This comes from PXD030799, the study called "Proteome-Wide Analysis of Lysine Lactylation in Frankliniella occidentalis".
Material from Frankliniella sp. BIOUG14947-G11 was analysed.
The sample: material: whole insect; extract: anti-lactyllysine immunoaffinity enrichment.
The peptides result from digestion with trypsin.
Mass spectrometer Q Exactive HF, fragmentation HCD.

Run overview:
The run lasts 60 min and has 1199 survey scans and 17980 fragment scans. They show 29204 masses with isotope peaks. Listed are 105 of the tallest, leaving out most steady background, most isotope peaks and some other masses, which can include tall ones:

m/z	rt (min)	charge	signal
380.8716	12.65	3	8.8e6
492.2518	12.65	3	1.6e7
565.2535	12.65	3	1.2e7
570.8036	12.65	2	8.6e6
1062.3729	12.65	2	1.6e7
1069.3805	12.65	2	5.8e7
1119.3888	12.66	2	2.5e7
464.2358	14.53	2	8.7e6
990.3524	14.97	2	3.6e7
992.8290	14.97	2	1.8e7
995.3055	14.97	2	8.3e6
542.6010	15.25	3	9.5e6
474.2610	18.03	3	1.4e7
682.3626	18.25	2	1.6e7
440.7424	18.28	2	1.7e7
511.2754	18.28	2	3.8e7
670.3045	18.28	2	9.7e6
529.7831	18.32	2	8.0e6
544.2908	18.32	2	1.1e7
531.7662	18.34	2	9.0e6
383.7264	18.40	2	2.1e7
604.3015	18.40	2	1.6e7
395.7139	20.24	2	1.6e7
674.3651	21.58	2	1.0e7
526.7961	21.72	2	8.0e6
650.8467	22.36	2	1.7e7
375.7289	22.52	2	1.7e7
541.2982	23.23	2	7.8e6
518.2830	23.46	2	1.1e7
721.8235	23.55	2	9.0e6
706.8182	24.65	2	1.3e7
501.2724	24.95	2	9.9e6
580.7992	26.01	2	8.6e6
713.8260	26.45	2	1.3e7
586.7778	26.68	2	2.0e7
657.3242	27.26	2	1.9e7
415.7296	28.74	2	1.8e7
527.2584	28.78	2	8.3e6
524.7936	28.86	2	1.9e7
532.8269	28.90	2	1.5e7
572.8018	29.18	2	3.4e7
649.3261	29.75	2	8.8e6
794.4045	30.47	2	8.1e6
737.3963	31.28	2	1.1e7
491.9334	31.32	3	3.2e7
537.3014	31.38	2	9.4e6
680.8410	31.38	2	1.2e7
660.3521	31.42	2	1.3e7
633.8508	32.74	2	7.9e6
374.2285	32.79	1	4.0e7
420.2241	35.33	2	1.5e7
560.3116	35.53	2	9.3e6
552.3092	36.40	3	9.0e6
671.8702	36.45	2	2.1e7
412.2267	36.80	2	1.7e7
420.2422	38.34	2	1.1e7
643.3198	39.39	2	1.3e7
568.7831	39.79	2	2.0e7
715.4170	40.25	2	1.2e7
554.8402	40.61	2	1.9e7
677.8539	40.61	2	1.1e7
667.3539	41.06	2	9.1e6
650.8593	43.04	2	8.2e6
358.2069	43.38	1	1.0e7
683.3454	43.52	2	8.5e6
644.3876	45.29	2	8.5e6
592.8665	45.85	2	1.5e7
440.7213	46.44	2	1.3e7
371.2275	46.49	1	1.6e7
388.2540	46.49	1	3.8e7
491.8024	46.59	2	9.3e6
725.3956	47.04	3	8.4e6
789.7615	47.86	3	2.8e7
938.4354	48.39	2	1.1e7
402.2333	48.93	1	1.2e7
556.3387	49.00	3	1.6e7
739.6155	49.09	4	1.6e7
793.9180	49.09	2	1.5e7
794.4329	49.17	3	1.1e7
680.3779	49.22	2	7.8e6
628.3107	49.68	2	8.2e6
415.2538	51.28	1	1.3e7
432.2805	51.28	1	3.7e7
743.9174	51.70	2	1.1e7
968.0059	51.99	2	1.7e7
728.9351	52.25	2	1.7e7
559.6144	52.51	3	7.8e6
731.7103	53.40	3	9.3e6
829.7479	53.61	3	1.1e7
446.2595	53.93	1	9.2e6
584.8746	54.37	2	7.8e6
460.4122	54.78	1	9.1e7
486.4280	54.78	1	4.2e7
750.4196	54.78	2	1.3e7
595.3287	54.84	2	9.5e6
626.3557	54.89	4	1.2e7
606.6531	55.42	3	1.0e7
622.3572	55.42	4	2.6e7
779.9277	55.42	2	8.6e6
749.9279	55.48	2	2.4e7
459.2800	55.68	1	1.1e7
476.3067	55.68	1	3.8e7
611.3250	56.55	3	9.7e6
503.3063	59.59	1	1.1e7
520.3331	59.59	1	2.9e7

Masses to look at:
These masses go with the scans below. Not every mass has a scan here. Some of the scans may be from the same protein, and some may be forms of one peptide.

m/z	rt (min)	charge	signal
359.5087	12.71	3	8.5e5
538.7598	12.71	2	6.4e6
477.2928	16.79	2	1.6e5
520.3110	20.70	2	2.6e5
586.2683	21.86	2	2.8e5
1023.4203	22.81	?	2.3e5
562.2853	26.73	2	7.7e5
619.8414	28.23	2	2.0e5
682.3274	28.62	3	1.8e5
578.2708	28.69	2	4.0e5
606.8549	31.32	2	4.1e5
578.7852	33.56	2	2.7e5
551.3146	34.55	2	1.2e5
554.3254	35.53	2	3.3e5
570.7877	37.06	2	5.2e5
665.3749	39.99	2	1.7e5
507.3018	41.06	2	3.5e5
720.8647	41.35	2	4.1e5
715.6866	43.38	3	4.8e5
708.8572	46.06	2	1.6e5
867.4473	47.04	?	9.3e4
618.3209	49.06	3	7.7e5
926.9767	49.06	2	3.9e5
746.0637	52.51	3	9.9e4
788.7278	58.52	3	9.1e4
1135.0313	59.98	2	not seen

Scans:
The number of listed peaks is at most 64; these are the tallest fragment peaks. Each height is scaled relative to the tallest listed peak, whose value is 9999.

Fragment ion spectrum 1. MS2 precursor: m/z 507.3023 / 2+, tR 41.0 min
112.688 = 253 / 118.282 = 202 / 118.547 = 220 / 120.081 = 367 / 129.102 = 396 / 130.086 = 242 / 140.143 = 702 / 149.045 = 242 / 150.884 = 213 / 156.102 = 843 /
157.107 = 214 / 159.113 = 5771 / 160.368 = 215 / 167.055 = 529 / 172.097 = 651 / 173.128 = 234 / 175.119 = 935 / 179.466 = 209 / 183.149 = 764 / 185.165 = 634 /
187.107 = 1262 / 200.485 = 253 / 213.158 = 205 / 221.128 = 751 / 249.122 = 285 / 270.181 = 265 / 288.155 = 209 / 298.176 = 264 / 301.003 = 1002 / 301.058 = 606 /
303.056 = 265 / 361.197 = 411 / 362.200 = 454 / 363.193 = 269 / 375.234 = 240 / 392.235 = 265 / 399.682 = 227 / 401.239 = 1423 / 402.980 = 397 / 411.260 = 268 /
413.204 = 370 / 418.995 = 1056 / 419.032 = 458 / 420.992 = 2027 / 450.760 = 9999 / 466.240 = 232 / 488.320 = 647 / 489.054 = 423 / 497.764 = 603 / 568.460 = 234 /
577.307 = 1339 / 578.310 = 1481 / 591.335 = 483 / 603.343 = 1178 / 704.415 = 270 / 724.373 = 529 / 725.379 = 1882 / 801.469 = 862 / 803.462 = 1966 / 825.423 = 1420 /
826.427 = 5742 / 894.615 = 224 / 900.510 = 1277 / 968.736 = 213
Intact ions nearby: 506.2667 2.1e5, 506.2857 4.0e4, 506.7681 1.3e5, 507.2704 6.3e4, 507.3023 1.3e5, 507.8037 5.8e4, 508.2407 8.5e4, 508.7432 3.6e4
Top hit: LPK(+72.02)DISLR
Assignment confidence: probable
Next best: -
Annotation: [(450.760, "y7(2+)"), (803.462, "y6"), (900.510, "y7"), (603.343, "y5"), (175.119, "y1"), (183.149, "a2"), (488.320, "y4"), (413.204, "PK(+72.02)D internal"), (411.260, "b3"), (375.234, "y3"), (157.107, "y1-18")]

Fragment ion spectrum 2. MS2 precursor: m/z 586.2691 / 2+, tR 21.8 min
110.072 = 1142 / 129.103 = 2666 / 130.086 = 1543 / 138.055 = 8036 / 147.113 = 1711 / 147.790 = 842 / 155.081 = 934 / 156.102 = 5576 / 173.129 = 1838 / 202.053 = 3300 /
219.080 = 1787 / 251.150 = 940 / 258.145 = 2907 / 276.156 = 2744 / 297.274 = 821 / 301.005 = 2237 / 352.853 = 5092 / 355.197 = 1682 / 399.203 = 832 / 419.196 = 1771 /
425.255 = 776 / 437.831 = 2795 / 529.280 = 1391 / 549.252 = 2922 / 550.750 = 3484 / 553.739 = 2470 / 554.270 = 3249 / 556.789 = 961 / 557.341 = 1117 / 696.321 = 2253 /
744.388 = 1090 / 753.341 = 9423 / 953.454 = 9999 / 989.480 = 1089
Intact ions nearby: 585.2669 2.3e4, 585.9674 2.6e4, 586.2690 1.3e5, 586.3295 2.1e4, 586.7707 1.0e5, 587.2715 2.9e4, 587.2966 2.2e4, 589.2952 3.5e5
Top hit: AM(+15.99)K(+72.02)GFGTDEK
Assignment confidence: probable
Next best: -
Annotation: [(953.454, "y8"), (753.341, "y7"), (550.750, "y9(2+)"), (554.270, "precursor-64(2+)"), (549.252, "y5"), (258.145, "y2-18"), (276.156, "y2"), (129.103, "y1-18"), (696.321, "y6"), (219.080, "b2"), (419.196, "b3"), (147.113, "y1"), (355.197, "b3-64"), (130.086, "y1-17"), (155.081, "b2-64")]

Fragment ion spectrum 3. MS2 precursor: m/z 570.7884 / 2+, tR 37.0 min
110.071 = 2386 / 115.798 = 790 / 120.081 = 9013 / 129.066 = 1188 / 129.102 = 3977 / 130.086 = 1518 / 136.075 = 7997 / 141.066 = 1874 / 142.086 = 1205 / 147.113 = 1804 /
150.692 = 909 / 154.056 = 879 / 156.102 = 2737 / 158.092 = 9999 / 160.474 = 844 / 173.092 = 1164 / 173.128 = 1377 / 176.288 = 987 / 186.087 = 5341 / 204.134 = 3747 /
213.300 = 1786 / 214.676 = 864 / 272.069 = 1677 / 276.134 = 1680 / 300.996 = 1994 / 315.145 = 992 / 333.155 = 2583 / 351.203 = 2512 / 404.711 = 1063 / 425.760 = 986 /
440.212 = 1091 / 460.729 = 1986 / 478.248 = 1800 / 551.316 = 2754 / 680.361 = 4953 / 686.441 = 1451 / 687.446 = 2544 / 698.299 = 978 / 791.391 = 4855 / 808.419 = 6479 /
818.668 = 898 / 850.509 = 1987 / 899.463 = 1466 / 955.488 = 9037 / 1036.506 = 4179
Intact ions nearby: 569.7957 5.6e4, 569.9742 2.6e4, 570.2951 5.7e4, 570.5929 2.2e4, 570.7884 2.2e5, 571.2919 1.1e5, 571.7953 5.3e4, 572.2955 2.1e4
Top hit: NAFQEK(+72.02)FGK
Assignment confidence: probable
Next best: -
Annotation: [(158.092, "a2"), (955.488, "y7"), (120.081, "Imm-F"), (808.419, "y6"), (186.087, "b2"), (680.361, "y5"), (791.391, "y6-17"), (129.102, "y1-18"), (204.134, "y2"), (551.316, "y4"), (333.155, "b3"), (351.203, "y3"), (147.113, "y1"), (478.248, "y7(2+)"), (276.134, "FQ internal"), (130.086, "y1-17"), (404.711, "y6(2+)"), (315.145, "b3-18")]

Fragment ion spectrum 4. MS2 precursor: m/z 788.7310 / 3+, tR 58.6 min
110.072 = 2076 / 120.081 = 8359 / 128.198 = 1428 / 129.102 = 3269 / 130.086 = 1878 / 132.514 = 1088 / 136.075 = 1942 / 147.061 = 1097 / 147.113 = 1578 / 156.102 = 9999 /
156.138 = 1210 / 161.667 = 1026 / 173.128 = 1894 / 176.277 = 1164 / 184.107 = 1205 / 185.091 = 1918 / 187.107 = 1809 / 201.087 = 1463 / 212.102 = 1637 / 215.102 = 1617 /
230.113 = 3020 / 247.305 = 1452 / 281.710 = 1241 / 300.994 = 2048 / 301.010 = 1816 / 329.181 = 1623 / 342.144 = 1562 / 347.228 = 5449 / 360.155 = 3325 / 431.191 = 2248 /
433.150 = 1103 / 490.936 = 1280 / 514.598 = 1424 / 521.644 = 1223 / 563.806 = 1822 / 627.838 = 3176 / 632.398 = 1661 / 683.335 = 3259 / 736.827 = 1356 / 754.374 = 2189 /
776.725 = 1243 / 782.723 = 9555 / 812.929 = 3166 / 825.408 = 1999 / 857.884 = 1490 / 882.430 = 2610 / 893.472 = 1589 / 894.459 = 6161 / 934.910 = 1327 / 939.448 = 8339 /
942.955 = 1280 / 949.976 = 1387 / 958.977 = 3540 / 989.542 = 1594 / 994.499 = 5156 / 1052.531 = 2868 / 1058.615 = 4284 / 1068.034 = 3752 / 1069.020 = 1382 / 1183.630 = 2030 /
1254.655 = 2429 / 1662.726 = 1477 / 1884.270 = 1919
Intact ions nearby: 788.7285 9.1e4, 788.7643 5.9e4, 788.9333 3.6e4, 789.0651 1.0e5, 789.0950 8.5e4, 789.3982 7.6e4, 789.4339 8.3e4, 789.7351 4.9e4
Top hit: QTFAEYEQLAGHDIETAIK(+72.02)K
Assignment confidence: probable
Next best: -
Annotation: [(782.723, "precursor-18(3+)"), (120.081, "Imm-F"), (894.459, "y15(2+)"), (347.228, "y2"), (994.499, "y17(2+)"), (1068.034, "y18(2+)"), (958.977, "y16(2+)"), (360.155, "b3-17"), (129.102, "y1-18"), (627.838, "y11(2+)"), (812.929, "y14(2+)"), (230.113, "b2"), (1254.655, "y11"), (431.191, "b4-17"), (110.072, "Imm-H"), (1183.630, "y10"), (136.075, "Imm-Y"), (130.086, "y1-17"), (563.806, "y9(2+)"), (632.398, "y5"), (212.102, "b2-18"), (989.542, "y8"), (147.113, "y1"), (857.884, "b15-18(2+)"), (201.087, "AE internal"), (949.976, "y16-18(2+)"), (736.827, "b13-18(2+)")]

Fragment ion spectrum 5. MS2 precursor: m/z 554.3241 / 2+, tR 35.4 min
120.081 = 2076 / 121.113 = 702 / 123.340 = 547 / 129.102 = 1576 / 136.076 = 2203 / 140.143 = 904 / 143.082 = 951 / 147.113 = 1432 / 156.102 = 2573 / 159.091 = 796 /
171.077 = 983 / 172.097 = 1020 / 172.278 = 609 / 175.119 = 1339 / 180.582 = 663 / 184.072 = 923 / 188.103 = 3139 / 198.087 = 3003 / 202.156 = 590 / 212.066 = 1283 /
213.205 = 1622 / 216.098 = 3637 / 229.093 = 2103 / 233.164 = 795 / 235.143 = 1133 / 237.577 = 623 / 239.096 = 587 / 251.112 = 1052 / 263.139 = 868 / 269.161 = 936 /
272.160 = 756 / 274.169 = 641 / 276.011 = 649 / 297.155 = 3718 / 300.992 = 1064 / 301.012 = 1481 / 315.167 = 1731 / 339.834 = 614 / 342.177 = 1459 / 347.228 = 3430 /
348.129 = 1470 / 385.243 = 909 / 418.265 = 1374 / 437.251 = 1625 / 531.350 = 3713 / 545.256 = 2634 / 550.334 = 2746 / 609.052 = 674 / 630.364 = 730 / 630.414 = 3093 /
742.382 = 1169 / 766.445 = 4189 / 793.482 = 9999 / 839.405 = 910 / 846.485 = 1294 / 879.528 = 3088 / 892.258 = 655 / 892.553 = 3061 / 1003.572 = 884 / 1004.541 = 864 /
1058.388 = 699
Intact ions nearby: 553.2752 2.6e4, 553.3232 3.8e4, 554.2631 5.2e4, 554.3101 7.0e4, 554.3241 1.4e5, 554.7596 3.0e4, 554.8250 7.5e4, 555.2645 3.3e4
Top hit: NTVYVLAK(+72.02)K
Assignment confidence: probable
Next best: -
Annotation: [(793.482, "y6"), (297.155, "b3-18"), (531.350, "y4"), (216.098, "b2"), (347.228, "y2"), (188.103, "a2"), (630.414, "y5"), (892.553, "y7"), (198.087, "b2-18"), (136.076, "Imm-Y"), (315.167, "b3"), (129.102, "y1-18"), (147.113, "y1"), (418.265, "y3"), (235.143, "VY-28 internal"), (385.243, "LAK(+72.02) internal"), (263.139, "VY internal"), (272.160, "AK(+72.02) internal")]

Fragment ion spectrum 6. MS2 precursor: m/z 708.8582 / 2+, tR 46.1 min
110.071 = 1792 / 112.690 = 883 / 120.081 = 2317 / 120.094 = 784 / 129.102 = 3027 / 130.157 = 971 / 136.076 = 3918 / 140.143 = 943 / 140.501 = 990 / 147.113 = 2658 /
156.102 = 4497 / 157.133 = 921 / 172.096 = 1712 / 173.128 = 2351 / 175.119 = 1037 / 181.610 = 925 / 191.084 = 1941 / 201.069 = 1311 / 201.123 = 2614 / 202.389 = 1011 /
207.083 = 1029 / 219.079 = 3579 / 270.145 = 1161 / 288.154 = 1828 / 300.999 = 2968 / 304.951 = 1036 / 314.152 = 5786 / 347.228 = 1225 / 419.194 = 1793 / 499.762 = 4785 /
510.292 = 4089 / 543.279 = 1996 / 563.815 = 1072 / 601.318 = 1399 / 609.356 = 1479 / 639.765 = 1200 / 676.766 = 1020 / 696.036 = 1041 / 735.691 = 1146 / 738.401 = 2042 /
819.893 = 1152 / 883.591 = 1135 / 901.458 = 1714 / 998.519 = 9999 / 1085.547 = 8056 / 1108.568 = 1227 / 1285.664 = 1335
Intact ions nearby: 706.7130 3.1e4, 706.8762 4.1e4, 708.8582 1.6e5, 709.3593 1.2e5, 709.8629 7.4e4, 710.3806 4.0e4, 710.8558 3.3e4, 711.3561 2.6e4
Top hit: MSISPYEVYK(+72.02)K
Assignment confidence: probable
Next best: -
Annotation: [(998.519, "y7"), (1085.547, "y8"), (314.152, "b3-18"), (499.762, "y7(2+)"), (510.292, "y3"), (136.076, "Imm-Y"), (219.079, "b2"), (129.102, "y1-18"), (147.113, "y1"), (201.123, "SI internal"), (173.128, "SI-28 internal"), (738.401, "y5"), (543.279, "y8(2+)"), (191.084, "a2"), (288.154, "SIS internal"), (419.194, "b4"), (901.458, "y6"), (609.356, "y4"), (1285.664, "y10"), (201.069, "b2-18"), (347.228, "y2"), (270.145, "SIS-18 internal")]

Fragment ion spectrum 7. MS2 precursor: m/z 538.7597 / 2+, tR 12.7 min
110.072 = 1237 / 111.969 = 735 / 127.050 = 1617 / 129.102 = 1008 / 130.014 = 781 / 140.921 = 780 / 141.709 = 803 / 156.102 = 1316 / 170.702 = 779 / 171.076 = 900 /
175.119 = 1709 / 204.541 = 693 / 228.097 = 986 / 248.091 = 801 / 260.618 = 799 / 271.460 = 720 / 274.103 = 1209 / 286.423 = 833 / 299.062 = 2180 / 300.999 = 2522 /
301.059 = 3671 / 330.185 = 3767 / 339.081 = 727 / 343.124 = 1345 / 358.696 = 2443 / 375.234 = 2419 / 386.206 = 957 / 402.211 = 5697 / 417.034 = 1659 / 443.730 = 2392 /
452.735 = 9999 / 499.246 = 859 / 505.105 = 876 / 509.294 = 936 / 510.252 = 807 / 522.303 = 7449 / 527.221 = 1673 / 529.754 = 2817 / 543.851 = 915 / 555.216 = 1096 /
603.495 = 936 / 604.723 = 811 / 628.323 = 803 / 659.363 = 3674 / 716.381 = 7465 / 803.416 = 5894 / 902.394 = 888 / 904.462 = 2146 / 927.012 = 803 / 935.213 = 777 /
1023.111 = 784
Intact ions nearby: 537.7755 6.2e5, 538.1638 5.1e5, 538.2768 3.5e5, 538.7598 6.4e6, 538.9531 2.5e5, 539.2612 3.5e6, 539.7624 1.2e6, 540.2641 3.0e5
Top hit: GDTSGHFK(+72.02)R
Assignment confidence: probable
Next best: -
Annotation: [(452.735, "y7(2+)"), (716.381, "y5"), (522.303, "y3"), (803.416, "y6"), (402.211, "y6(2+)"), (330.185, "y4(2+)"), (659.363, "y4"), (529.754, "precursor-18(2+)"), (358.696, "y5(2+)"), (375.234, "y2"), (443.730, "y7-18(2+)"), (904.462, "y7"), (175.119, "y1"), (527.221, "a6"), (343.124, "b4-18"), (110.072, "Imm-H"), (274.103, "b3"), (555.216, "b6"), (902.394, "b8"), (510.252, "y8(2+)")]

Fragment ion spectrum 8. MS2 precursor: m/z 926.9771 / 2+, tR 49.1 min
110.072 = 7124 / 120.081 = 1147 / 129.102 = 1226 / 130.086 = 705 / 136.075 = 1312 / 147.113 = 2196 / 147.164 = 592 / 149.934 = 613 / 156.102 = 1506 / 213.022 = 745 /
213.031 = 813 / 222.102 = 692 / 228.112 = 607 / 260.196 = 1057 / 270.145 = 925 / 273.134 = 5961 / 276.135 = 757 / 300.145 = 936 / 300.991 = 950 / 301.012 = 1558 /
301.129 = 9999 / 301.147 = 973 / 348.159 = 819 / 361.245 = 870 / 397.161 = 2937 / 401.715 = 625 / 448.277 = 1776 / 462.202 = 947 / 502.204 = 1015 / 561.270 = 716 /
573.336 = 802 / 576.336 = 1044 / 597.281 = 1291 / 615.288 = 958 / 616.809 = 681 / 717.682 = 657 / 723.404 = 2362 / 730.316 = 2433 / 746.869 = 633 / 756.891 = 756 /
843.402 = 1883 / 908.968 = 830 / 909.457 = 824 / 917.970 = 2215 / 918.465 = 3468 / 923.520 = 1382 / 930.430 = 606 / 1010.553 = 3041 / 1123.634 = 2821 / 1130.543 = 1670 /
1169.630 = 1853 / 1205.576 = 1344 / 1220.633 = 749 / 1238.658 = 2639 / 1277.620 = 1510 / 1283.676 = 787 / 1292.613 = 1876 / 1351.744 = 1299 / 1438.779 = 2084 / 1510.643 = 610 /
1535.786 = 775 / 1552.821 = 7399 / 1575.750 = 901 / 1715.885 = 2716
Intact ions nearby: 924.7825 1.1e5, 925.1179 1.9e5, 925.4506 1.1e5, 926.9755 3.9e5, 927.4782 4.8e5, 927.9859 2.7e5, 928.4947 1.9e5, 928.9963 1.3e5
Top hit: HYNSLDLSK(+72.02)FQSTIK
Assignment confidence: probable
Next best: -
Annotation: [(301.129, "b2"), (1552.821, "y13"), (110.072, "Imm-H"), (273.134, "a2"), (918.465, "precursor-17(2+)"), (1010.553, "y8"), (397.161, "b3-18"), (1123.634, "y9"), (1715.885, "y14"), (1238.658, "y10"), (730.316, "b6"), (723.404, "y6"), (917.970, "precursor-18(2+)"), (147.113, "y1"), (1438.779, "y12"), (843.402, "b7"), (448.277, "y4"), (1130.543, "b9"), (1277.620, "b10"), (923.520, "y7"), (136.075, "Imm-Y"), (1351.744, "y11"), (597.281, "b5-18"), (129.102, "y1-18"), (120.081, "Imm-F"), (260.196, "y2"), (576.336, "y5"), (502.204, "b4"), (615.288, "b5"), (1575.750, "b13-18"), (361.245, "y3"), (1535.786, "y13-17"), (276.135, "FQ internal"), (130.086, "y1-17"), (930.430, "b8")]

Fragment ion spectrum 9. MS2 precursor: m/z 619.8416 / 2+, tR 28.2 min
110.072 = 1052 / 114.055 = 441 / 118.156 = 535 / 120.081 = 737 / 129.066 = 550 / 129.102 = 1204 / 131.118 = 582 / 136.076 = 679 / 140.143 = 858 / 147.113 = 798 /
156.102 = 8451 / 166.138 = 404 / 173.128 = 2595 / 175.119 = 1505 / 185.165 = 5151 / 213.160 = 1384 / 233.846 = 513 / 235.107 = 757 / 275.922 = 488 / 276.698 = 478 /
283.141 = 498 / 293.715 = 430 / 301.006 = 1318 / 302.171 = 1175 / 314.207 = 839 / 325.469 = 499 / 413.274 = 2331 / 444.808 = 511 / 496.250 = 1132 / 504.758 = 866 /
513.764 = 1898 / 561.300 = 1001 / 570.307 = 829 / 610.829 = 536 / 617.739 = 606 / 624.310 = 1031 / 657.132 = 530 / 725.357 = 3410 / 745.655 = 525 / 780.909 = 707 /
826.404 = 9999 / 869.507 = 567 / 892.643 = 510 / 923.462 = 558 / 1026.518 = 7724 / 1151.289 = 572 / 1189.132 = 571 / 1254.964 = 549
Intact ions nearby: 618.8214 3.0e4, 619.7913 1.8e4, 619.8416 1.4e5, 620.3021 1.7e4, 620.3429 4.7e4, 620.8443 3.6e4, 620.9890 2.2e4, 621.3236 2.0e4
Top hit: VLK(+72.02)TTQSSFR
Assignment confidence: probable
Next best: -
Annotation: [(826.404, "y7"), (1026.518, "y8"), (185.165, "a2"), (725.357, "y6"), (413.274, "b3"), (513.764, "y8(2+)"), (175.119, "y1"), (213.160, "b2"), (302.171, "K(+72.02)T internal"), (496.250, "y4"), (624.310, "y5"), (561.300, "y9-18(2+)"), (504.758, "y8-18(2+)"), (314.207, "LK(+72.02) internal"), (570.307, "y9(2+)"), (235.107, "SF internal"), (120.081, "Imm-F"), (610.829, "precursor-18(2+)")]

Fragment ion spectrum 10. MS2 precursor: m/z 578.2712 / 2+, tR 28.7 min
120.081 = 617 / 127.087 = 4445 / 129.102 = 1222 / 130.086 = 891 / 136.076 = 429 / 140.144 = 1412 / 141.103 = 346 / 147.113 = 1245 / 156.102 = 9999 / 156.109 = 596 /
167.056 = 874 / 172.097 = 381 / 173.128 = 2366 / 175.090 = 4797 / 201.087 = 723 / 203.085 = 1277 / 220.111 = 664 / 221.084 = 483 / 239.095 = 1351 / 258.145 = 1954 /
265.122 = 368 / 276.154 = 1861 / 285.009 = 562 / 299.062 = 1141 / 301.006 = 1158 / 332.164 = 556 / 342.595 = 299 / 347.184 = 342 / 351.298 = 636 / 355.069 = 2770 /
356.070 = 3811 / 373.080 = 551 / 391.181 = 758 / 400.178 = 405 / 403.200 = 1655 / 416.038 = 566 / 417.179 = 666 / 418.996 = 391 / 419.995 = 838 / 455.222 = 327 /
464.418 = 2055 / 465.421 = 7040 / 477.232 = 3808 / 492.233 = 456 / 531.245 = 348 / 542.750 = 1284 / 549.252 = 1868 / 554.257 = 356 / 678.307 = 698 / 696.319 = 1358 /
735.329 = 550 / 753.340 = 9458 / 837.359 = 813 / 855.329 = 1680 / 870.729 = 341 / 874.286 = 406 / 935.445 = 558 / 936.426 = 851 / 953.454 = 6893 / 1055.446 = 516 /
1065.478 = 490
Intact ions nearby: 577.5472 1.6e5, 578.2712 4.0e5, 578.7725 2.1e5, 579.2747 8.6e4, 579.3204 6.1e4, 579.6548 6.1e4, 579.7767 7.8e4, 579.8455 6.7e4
Against scan 2, the neutral mass is about 16.00 Da lighter. Recurring here: that scan's y1, y2, y5, y6, y7 and y8. Shifted by that mass, divided by the ion's charge: scan 2's b2 to 203.085, b3 to 403.200, y9(2+) to 542.750.
Top hit: AMK(+72.02)GFGTDEK
Assignment confidence: probable
Next best: -
Annotation: [(753.340, "y7"), (953.454, "y8"), (175.090, "a2"), (477.232, "y8(2+)"), (258.145, "y2-18"), (549.252, "y5"), (276.154, "y2"), (403.200, "b3"), (696.319, "y6"), (542.750, "y9(2+)"), (203.085, "b2"), (147.113, "y1"), (129.102, "y1-18"), (130.086, "y1-17"), (936.426, "y8-17"), (391.181, "y3"), (678.307, "y6-18"), (120.081, "Imm-F"), (935.445, "y8-18"), (332.164, "MK(+72.02) internal"), (735.329, "y7-18"), (492.233, "y4"), (531.245, "y5-18")]

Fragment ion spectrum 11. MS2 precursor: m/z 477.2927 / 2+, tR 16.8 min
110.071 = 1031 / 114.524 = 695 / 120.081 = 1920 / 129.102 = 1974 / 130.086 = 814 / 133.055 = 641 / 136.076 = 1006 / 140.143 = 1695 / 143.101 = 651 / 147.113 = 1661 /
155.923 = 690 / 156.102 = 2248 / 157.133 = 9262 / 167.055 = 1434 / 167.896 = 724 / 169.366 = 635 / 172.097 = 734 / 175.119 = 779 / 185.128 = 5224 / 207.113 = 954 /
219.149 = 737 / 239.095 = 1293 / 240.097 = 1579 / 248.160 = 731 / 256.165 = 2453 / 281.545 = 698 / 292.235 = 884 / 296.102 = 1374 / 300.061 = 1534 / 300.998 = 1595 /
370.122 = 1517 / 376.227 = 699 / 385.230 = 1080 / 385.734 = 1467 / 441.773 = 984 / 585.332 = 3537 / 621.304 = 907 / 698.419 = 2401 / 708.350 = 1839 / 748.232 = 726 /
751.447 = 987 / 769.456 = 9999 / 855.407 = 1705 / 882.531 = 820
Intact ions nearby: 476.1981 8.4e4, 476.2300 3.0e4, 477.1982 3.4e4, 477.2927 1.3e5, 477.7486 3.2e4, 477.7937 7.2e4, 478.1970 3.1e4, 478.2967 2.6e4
Top hit: ALALK(+72.02)HTK
Assignment confidence: probable
Next best: -
Annotation: [(769.456, "y6"), (157.133, "a2"), (185.128, "b2"), (585.332, "y4"), (256.165, "b3"), (698.419, "y5"), (129.102, "y1-18"), (147.113, "y1"), (385.230, "y6(2+)"), (110.071, "Imm-H"), (751.447, "y6-18"), (441.773, "y7(2+)"), (882.531, "y7"), (130.086, "y1-17"), (248.160, "y2"), (376.227, "y6-18(2+)")]

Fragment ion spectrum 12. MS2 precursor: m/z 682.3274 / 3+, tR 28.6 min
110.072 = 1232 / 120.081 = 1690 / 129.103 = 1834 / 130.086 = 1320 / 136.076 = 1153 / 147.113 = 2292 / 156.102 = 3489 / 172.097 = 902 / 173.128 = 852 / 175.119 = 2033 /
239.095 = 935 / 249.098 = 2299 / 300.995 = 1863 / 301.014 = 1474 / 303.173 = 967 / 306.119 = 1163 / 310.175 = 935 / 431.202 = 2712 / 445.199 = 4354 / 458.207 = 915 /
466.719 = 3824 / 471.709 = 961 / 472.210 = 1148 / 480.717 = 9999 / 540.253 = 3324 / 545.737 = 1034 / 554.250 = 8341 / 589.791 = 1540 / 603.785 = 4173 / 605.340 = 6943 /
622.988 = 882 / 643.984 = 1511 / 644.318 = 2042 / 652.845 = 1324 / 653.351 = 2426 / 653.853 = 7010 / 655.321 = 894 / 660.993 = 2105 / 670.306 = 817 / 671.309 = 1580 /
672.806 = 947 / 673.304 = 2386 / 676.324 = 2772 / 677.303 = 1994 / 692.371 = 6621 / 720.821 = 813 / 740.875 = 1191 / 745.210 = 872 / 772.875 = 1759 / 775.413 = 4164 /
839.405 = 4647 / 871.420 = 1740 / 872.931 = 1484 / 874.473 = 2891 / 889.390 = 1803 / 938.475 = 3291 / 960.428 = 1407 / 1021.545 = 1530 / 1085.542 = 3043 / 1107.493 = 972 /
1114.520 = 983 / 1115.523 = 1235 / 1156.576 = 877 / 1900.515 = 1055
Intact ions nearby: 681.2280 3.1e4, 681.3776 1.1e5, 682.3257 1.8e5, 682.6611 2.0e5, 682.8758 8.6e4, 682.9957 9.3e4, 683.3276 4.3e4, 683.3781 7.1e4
Top hit: DGQK(+72.02)HNHAFVM(+15.99)SPVAYR
Assignment confidence: probable
Next best: -
Annotation: [(480.717, "b8(2+)"), (554.250, "b9(2+)"), (605.340, "y5"), (692.371, "y6"), (839.405, "y7"), (445.199, "b7(2+)"), (603.785, "b10(2+)"), (775.413, "y7-64"), (938.475, "y8"), (1085.542, "y9"), (874.473, "y8-64"), (676.324, "precursor-18(3+)"), (660.993, "precursor-64(3+)"), (644.318, "y16(3+)+i"), (175.119, "y1"), (677.303, "b11(2+)"), (889.390, "b7"), (772.875, "y13(2+)"), (120.081, "Imm-F"), (1021.545, "y9-64"), (643.984, "y16(3+)"), (872.931, "y14(2+)"), (960.428, "b8"), (110.072, "Imm-H"), (740.875, "y13-64(2+)"), (136.076, "Imm-Y"), (472.210, "b8-18(2+)+i"), (545.737, "b9-17(2+)"), (1107.493, "b9"), (303.173, "y5(2+)"), (471.709, "b8-18(2+)"), (1156.576, "y10"), (720.821, "b12(2+)")]

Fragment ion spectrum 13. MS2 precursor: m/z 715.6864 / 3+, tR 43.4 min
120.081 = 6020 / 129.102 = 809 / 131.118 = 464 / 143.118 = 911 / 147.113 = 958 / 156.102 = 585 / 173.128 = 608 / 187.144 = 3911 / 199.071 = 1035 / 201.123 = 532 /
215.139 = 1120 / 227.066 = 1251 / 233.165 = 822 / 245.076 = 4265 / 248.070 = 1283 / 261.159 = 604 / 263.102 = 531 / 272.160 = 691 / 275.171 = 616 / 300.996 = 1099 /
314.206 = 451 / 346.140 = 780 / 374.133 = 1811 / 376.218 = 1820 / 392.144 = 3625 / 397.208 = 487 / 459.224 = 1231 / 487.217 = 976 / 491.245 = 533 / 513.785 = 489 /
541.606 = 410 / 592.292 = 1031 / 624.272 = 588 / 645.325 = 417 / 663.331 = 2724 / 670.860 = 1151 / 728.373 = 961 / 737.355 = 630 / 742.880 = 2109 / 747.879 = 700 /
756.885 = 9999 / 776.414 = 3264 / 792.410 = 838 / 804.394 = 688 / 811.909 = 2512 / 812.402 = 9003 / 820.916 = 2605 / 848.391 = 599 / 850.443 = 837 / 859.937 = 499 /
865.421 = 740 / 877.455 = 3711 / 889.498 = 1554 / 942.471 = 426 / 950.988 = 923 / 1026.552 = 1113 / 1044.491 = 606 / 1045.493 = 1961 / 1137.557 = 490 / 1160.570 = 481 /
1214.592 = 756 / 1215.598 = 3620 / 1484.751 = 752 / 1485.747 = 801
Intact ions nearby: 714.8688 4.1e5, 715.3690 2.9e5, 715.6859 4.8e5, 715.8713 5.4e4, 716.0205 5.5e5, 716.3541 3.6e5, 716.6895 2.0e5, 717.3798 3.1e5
Top hit: EDFLQGDNK(+72.02)HIIATDTQK
Assignment confidence: probable
Next best: -
Annotation: [(756.885, "y13(2+)"), (812.402, "y14-17(2+)"), (120.081, "Imm-F"), (245.076, "b2"), (877.455, "y15(2+)"), (392.144, "b3"), (776.414, "y7"), (663.331, "y6"), (820.916, "y14(2+)"), (811.909, "y14-18(2+)"), (376.218, "y3"), (374.133, "b3-18"), (889.498, "y8"), (227.066, "b2-18"), (670.860, "y11(2+)"), (1026.552, "y9"), (592.292, "y5"), (487.217, "b4-18"), (728.373, "y12(2+)"), (147.113, "y1"), (950.988, "y16(2+)"), (233.165, "FL-28 internal"), (129.102, "y1-18"), (747.879, "y13-18(2+)"), (275.171, "y2"), (261.159, "FL internal"), (491.245, "y4"), (263.102, "DF internal"), (513.785, "y9(2+)"), (942.471, "y16-17(2+)"), (645.325, "y6-18")]

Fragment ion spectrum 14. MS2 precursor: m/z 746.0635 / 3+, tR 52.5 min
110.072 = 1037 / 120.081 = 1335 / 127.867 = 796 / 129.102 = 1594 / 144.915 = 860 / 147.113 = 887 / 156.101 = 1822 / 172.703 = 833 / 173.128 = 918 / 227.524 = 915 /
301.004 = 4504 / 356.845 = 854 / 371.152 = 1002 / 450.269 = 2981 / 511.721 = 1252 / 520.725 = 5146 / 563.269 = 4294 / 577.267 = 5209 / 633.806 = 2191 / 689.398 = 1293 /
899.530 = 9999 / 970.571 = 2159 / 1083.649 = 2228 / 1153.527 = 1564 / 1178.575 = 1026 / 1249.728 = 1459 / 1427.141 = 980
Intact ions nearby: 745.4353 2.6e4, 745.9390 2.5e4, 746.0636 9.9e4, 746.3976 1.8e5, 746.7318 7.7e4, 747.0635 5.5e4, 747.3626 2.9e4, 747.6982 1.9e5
Top hit: HTSDHYIEGLLAPISK(+72.02)VQR
Assignment confidence: uncertain
Next best: -
Annotation: [(899.530, "y7"), (577.267, "b10(2+)"), (520.725, "b9(2+)"), (450.269, "y7(2+)"), (1083.649, "y9"), (633.806, "b11(2+)"), (970.571, "y8"), (1153.527, "b10"), (689.398, "y5"), (511.721, "b9-18(2+)"), (110.072, "Imm-H"), (371.152, "b6(2+)")]

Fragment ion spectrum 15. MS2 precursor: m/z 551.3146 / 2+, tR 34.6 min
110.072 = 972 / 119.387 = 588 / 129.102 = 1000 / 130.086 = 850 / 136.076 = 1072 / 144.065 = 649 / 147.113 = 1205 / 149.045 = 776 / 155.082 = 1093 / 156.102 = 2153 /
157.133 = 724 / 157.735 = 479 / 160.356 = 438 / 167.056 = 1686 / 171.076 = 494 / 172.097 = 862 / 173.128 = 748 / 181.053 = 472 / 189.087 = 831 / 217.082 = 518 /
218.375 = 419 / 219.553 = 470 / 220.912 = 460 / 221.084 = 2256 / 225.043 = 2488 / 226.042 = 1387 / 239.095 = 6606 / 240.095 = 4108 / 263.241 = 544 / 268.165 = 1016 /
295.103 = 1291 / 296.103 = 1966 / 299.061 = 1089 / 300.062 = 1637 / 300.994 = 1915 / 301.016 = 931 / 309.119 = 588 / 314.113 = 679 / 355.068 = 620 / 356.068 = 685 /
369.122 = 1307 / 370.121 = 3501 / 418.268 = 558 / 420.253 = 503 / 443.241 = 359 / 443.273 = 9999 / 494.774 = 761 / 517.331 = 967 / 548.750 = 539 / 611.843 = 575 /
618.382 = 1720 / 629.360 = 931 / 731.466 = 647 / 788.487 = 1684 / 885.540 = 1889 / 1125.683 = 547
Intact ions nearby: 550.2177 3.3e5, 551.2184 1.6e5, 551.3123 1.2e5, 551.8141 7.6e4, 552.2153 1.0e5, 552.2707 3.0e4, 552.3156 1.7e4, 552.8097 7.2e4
Top hit: DTPGLTVAK(+72.02)K
Assignment confidence: probable
Next best: -
Annotation: [(443.273, "y8(2+)"), (885.540, "y8"), (618.382, "y5"), (788.487, "y7"), (147.113, "y1"), (268.165, "PGL internal"), (129.102, "y1-18"), (517.331, "y4"), (130.086, "y1-17"), (189.087, "a2"), (731.466, "y6"), (418.268, "y3"), (217.082, "b2")]

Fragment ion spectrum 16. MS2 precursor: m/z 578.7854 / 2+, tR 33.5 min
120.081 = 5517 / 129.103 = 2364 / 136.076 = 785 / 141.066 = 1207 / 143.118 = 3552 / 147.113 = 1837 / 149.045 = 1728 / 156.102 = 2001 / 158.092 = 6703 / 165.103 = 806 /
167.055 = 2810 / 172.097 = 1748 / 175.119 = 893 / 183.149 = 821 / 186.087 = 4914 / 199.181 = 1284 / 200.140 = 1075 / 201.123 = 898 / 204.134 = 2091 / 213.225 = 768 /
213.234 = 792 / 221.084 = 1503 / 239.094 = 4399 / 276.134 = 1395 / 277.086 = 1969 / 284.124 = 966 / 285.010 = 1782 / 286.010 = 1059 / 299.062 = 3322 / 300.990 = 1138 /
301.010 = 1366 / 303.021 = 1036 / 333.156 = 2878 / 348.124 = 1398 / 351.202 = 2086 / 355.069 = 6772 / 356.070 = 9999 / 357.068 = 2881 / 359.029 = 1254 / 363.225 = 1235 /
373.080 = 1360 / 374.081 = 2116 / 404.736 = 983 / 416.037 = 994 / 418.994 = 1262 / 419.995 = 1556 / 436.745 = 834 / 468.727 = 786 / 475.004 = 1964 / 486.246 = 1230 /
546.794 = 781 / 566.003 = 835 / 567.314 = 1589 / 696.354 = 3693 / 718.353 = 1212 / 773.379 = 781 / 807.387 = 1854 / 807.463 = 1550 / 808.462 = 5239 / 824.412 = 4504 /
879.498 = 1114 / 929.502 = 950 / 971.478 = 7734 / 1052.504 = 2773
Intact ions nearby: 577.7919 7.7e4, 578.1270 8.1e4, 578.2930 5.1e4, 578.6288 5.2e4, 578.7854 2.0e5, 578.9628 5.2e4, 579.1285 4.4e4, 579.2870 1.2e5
Top hit: NAFQEK(+72.02)YGK
Assignment confidence: probable
Next best: -
Annotation: [(971.478, "y7"), (158.092, "a2"), (120.081, "Imm-F"), (186.087, "b2"), (824.412, "y6"), (696.354, "y5"), (333.156, "b3"), (129.103, "y1-18"), (204.134, "y2"), (807.387, "y6-17"), (147.113, "y1"), (567.314, "y4"), (486.246, "y7(2+)"), (136.076, "Imm-Y")]

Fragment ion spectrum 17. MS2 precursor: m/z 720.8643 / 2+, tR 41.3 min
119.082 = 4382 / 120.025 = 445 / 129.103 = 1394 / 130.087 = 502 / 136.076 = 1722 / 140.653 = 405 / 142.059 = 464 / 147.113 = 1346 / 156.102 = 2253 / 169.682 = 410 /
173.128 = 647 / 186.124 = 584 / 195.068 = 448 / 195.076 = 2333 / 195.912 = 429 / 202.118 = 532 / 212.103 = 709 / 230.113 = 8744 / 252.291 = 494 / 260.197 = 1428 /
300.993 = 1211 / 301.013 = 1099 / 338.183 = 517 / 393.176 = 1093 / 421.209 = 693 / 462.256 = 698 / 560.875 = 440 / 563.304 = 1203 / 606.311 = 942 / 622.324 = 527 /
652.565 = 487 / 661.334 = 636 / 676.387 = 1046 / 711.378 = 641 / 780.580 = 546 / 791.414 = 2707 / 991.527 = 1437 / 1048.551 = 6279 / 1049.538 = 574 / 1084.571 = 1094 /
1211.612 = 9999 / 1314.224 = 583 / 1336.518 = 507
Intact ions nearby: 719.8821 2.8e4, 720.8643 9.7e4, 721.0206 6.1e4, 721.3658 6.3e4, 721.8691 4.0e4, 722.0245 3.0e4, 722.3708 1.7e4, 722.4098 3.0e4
Top hit: TQYGK(+72.02)DLTSDLK
Assignment confidence: probable
Next best: -
Annotation: [(1211.612, "y10"), (230.113, "b2"), (1048.551, "y9"), (791.414, "y7"), (136.076, "Imm-Y"), (991.527, "y8"), (260.197, "y2"), (129.103, "y1-18"), (147.113, "y1"), (563.304, "y5"), (393.176, "b3"), (676.387, "y6"), (606.311, "y10(2+)"), (212.103, "b2-18"), (462.256, "y4"), (421.209, "YGK(+72.02) internal"), (661.334, "y11-18(2+)"), (202.118, "a2"), (130.087, "y1-17")]

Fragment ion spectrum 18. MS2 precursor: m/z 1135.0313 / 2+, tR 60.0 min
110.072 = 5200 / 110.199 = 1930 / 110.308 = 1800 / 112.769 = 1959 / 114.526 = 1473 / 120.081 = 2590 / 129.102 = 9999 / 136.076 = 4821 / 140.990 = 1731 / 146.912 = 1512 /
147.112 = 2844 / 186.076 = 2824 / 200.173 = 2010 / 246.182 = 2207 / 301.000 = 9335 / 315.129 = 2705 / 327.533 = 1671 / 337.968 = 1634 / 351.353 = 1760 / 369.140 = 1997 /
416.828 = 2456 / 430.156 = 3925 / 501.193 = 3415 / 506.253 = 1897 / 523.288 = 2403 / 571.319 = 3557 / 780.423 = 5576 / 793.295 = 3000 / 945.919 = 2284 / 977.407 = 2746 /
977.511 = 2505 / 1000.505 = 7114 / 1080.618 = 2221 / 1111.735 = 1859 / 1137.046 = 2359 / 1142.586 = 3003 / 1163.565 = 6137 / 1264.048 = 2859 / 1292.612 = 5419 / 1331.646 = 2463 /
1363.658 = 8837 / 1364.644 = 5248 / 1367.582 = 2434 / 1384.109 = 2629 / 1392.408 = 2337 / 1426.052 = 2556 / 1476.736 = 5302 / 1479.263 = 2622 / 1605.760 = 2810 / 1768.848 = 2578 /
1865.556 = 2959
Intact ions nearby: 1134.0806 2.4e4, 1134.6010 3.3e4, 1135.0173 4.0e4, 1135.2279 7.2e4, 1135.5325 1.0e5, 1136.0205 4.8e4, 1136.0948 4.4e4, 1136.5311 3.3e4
Top hit: DANEAYELAEYGYGK(+72.02)NYVK
Assignment confidence: probable
Next best: -
Annotation: [(129.102, "y1-18"), (1363.658, "y11"), (1000.505, "y8"), (1163.565, "y9"), (780.423, "y6"), (1292.612, "y10"), (1476.736, "y12"), (136.076, "Imm-Y"), (430.156, "b4"), (501.193, "b5"), (793.295, "b7"), (147.112, "y1"), (1605.760, "y13"), (977.407, "b9"), (315.129, "ANE internal"), (1768.848, "y14"), (523.288, "y4"), (246.182, "y2"), (506.253, "y4-17")]

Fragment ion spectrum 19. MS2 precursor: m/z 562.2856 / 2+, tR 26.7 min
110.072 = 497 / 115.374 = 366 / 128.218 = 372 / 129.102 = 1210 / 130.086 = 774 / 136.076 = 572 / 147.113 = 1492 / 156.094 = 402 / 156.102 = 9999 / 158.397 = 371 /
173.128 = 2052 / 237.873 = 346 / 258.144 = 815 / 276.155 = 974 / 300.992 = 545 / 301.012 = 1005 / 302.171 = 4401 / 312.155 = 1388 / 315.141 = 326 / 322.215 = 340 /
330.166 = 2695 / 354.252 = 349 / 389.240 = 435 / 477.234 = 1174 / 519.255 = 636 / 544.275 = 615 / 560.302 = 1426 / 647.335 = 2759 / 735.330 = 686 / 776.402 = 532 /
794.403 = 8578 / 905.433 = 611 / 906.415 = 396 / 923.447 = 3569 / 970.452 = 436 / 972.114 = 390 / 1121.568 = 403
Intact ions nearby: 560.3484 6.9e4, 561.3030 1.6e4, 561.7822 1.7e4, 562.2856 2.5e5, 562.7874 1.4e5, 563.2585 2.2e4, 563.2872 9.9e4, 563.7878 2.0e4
Top hit: K(+72.02)EFSGNIEK
Assignment confidence: probable
Next best: -
Annotation: [(794.403, "y7"), (302.171, "a2"), (923.447, "y8"), (647.335, "y6"), (330.166, "b2"), (173.128, "a1"), (147.113, "y1"), (560.302, "y5"), (312.155, "b2-18"), (129.102, "y1-18"), (477.234, "b3"), (276.155, "y2"), (258.144, "y2-18"), (130.086, "y1-17"), (735.330, "b6"), (905.433, "y8-18"), (389.240, "y3"), (906.415, "y8-17")]

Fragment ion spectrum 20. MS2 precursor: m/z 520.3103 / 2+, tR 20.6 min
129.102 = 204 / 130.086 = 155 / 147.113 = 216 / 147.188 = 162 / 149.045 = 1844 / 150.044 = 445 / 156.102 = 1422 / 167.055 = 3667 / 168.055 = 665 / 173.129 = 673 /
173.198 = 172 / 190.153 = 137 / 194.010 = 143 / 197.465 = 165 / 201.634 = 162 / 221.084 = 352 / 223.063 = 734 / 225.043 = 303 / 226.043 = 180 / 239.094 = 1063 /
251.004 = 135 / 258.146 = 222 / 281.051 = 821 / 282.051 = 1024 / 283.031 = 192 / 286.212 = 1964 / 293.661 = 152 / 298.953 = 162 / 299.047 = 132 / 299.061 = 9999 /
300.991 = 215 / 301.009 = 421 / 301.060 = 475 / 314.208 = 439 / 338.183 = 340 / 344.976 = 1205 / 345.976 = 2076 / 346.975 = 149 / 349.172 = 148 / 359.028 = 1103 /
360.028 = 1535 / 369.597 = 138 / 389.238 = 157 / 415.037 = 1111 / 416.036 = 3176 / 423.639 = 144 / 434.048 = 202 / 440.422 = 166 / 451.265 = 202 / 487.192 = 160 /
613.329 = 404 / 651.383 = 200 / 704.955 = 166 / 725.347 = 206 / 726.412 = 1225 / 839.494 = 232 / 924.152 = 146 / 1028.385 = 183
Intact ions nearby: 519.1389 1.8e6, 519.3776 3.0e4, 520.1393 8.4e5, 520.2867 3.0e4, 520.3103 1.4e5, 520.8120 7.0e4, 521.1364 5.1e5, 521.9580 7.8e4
Top hit: K(+72.02)IHSLLEK
Assignment confidence: uncertain
Next best: -
Annotation: [(286.212, "a2"), (726.412, "y6"), (173.129, "a1"), (314.208, "b2"), (839.494, "y7"), (258.146, "y2-18"), (147.113, "y1"), (129.102, "y1-18"), (451.265, "b3"), (651.383, "b5"), (389.238, "y3"), (130.086, "y1-17")]

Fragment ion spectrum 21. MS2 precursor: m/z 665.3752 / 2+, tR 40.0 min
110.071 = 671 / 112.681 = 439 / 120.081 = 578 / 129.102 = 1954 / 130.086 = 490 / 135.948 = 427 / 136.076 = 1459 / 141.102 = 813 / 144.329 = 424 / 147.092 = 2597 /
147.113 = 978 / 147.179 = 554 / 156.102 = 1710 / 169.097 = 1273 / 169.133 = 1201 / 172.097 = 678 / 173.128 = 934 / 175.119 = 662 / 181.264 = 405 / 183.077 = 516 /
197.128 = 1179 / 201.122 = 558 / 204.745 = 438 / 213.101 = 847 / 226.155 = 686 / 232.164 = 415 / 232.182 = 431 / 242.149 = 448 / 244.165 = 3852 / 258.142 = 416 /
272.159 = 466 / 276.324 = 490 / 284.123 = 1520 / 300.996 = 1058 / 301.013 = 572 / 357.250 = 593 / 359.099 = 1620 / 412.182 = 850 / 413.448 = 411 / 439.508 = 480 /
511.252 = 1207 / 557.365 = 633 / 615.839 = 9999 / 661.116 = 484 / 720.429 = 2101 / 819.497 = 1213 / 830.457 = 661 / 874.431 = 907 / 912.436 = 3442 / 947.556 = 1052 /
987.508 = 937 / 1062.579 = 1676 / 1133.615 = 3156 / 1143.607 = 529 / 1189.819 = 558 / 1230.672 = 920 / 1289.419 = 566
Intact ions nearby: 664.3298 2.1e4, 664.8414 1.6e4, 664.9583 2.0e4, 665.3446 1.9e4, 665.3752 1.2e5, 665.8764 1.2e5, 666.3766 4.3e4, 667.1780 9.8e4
Top hit: VPADQVYK(+72.02)LPK
Assignment confidence: probable
Next best: -
Annotation: [(615.839, "y10(2+)"), (244.165, "y2"), (1133.615, "y9"), (720.429, "y5"), (129.102, "y1-18"), (1062.579, "y8"), (284.123, "PAD internal"), (136.076, "Imm-Y"), (169.097, "PA internal"), (819.497, "y6"), (511.252, "b5"), (169.133, "a2"), (197.128, "b2"), (947.556, "y7"), (147.113, "y1"), (1230.672, "y10"), (412.182, "PADQ internal"), (141.102, "PA-28 internal"), (226.155, "y2-18"), (557.365, "y4"), (357.250, "y3"), (130.086, "y1-17")]

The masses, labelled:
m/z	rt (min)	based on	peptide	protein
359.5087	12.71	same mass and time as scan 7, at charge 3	GDTSGHFK(+72.02)R	Annexin (A0A9C6WVB8)
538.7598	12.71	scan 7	GDTSGHFK(+72.02)R	Annexin (A0A9C6WVB8)
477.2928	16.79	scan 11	ALALK(+72.02)HTK	D-arabitol-phosphate dehydrogenase (A0A6J1SWI7)
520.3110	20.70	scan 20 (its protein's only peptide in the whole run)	K(+72.02)IHSLLEK (only a guess)	Probable C-mannosyltransferase DPY19L1 (A0A6J1SNK5), if the peptide is right (rests on one peptide)
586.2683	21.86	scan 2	AM(+15.99)K(+72.02)GFGTDEK	Annexin (A0A9C6WVB8)
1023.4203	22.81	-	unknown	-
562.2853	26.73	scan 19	K(+72.02)EFSGNIEK	Annexin (A0A9C6WVB8)
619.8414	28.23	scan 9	VLK(+72.02)TTQSSFR	Uricase (A0A9C6X6A6)
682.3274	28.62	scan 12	DGQK(+72.02)HNHAFVM(+15.99)SPVAYR	Uricase (A0A9C6X6A6)
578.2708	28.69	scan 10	AMK(+72.02)GFGTDEK	Annexin (A0A9C6WVB8)
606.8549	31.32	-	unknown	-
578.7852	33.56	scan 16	NAFQEK(+72.02)YGK	a variant or close relative of Annexin (A0A9C6WVB8)
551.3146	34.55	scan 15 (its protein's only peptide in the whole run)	DTPGLTVAK(+72.02)K	Short/branched chain specific acyl-CoA dehydrogenase, mitochondrial (A0A6J1T2T1) (rests on one peptide)
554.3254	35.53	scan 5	NTVYVLAK(+72.02)K	Uricase (A0A9C6X6A6)
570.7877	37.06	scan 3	NAFQEK(+72.02)FGK	Annexin (A0A9C6WVB8)
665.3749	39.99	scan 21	VPADQVYK(+72.02)LPK	D-arabitol-phosphate dehydrogenase (A0A6J1SWI7)
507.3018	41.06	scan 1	LPK(+72.02)DISLR	D-arabitol-phosphate dehydrogenase (A0A6J1SWI7)
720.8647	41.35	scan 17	TQYGK(+72.02)DLTSDLK	Annexin (A0A9C6WVB8)
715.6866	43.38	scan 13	EDFLQGDNK(+72.02)HIIATDTQK	Uricase (A0A9C6X6A6)
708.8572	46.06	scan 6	MSISPYEVYK(+72.02)K	D-arabitol-phosphate dehydrogenase (A0A6J1SWI7)
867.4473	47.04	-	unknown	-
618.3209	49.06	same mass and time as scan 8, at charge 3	HYNSLDLSK(+72.02)FQSTIK	Uricase (A0A9C6X6A6)
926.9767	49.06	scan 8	HYNSLDLSK(+72.02)FQSTIK	Uricase (A0A9C6X6A6)
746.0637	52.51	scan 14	HTSDHYIEGLLAPISK(+72.02)VQR (only a guess)	Myristoylated alanine-rich C-kinase substrate-like (A0A9C6WX68), if the peptide is right
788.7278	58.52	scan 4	QTFAEYEQLAGHDIETAIK(+72.02)K	Annexin (A0A9C6WVB8)
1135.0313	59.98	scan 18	DANEAYELAEYGYGK(+72.02)NYVK	Uricase (A0A9C6X6A6)

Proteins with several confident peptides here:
- Scans 1, 6, 11 and 21: 4 peptides of D-arabitol-phosphate dehydrogenase (LOC113211191, A0A6J1SWI7, Frankliniella occidentalis). These scans cover residues 38-45, 156-171 and 302-312 of its 376 residues.
- Scans 2, 3, 4, 7, 10, 16, 17 and 19: 7 peptides of Annexin (LOC113216562, A0A9C6WVB8, Frankliniella occidentalis) or of its close relatives.
- Scans 5, 8, 9, 12, 13 and 18: 6 peptides of Uricase (LOC113216932, A0A9C6X6A6, Frankliniella occidentalis). These scans cover residues 44-62, 90-116, 158-174, 197-206 and 298-312 of its 356 residues.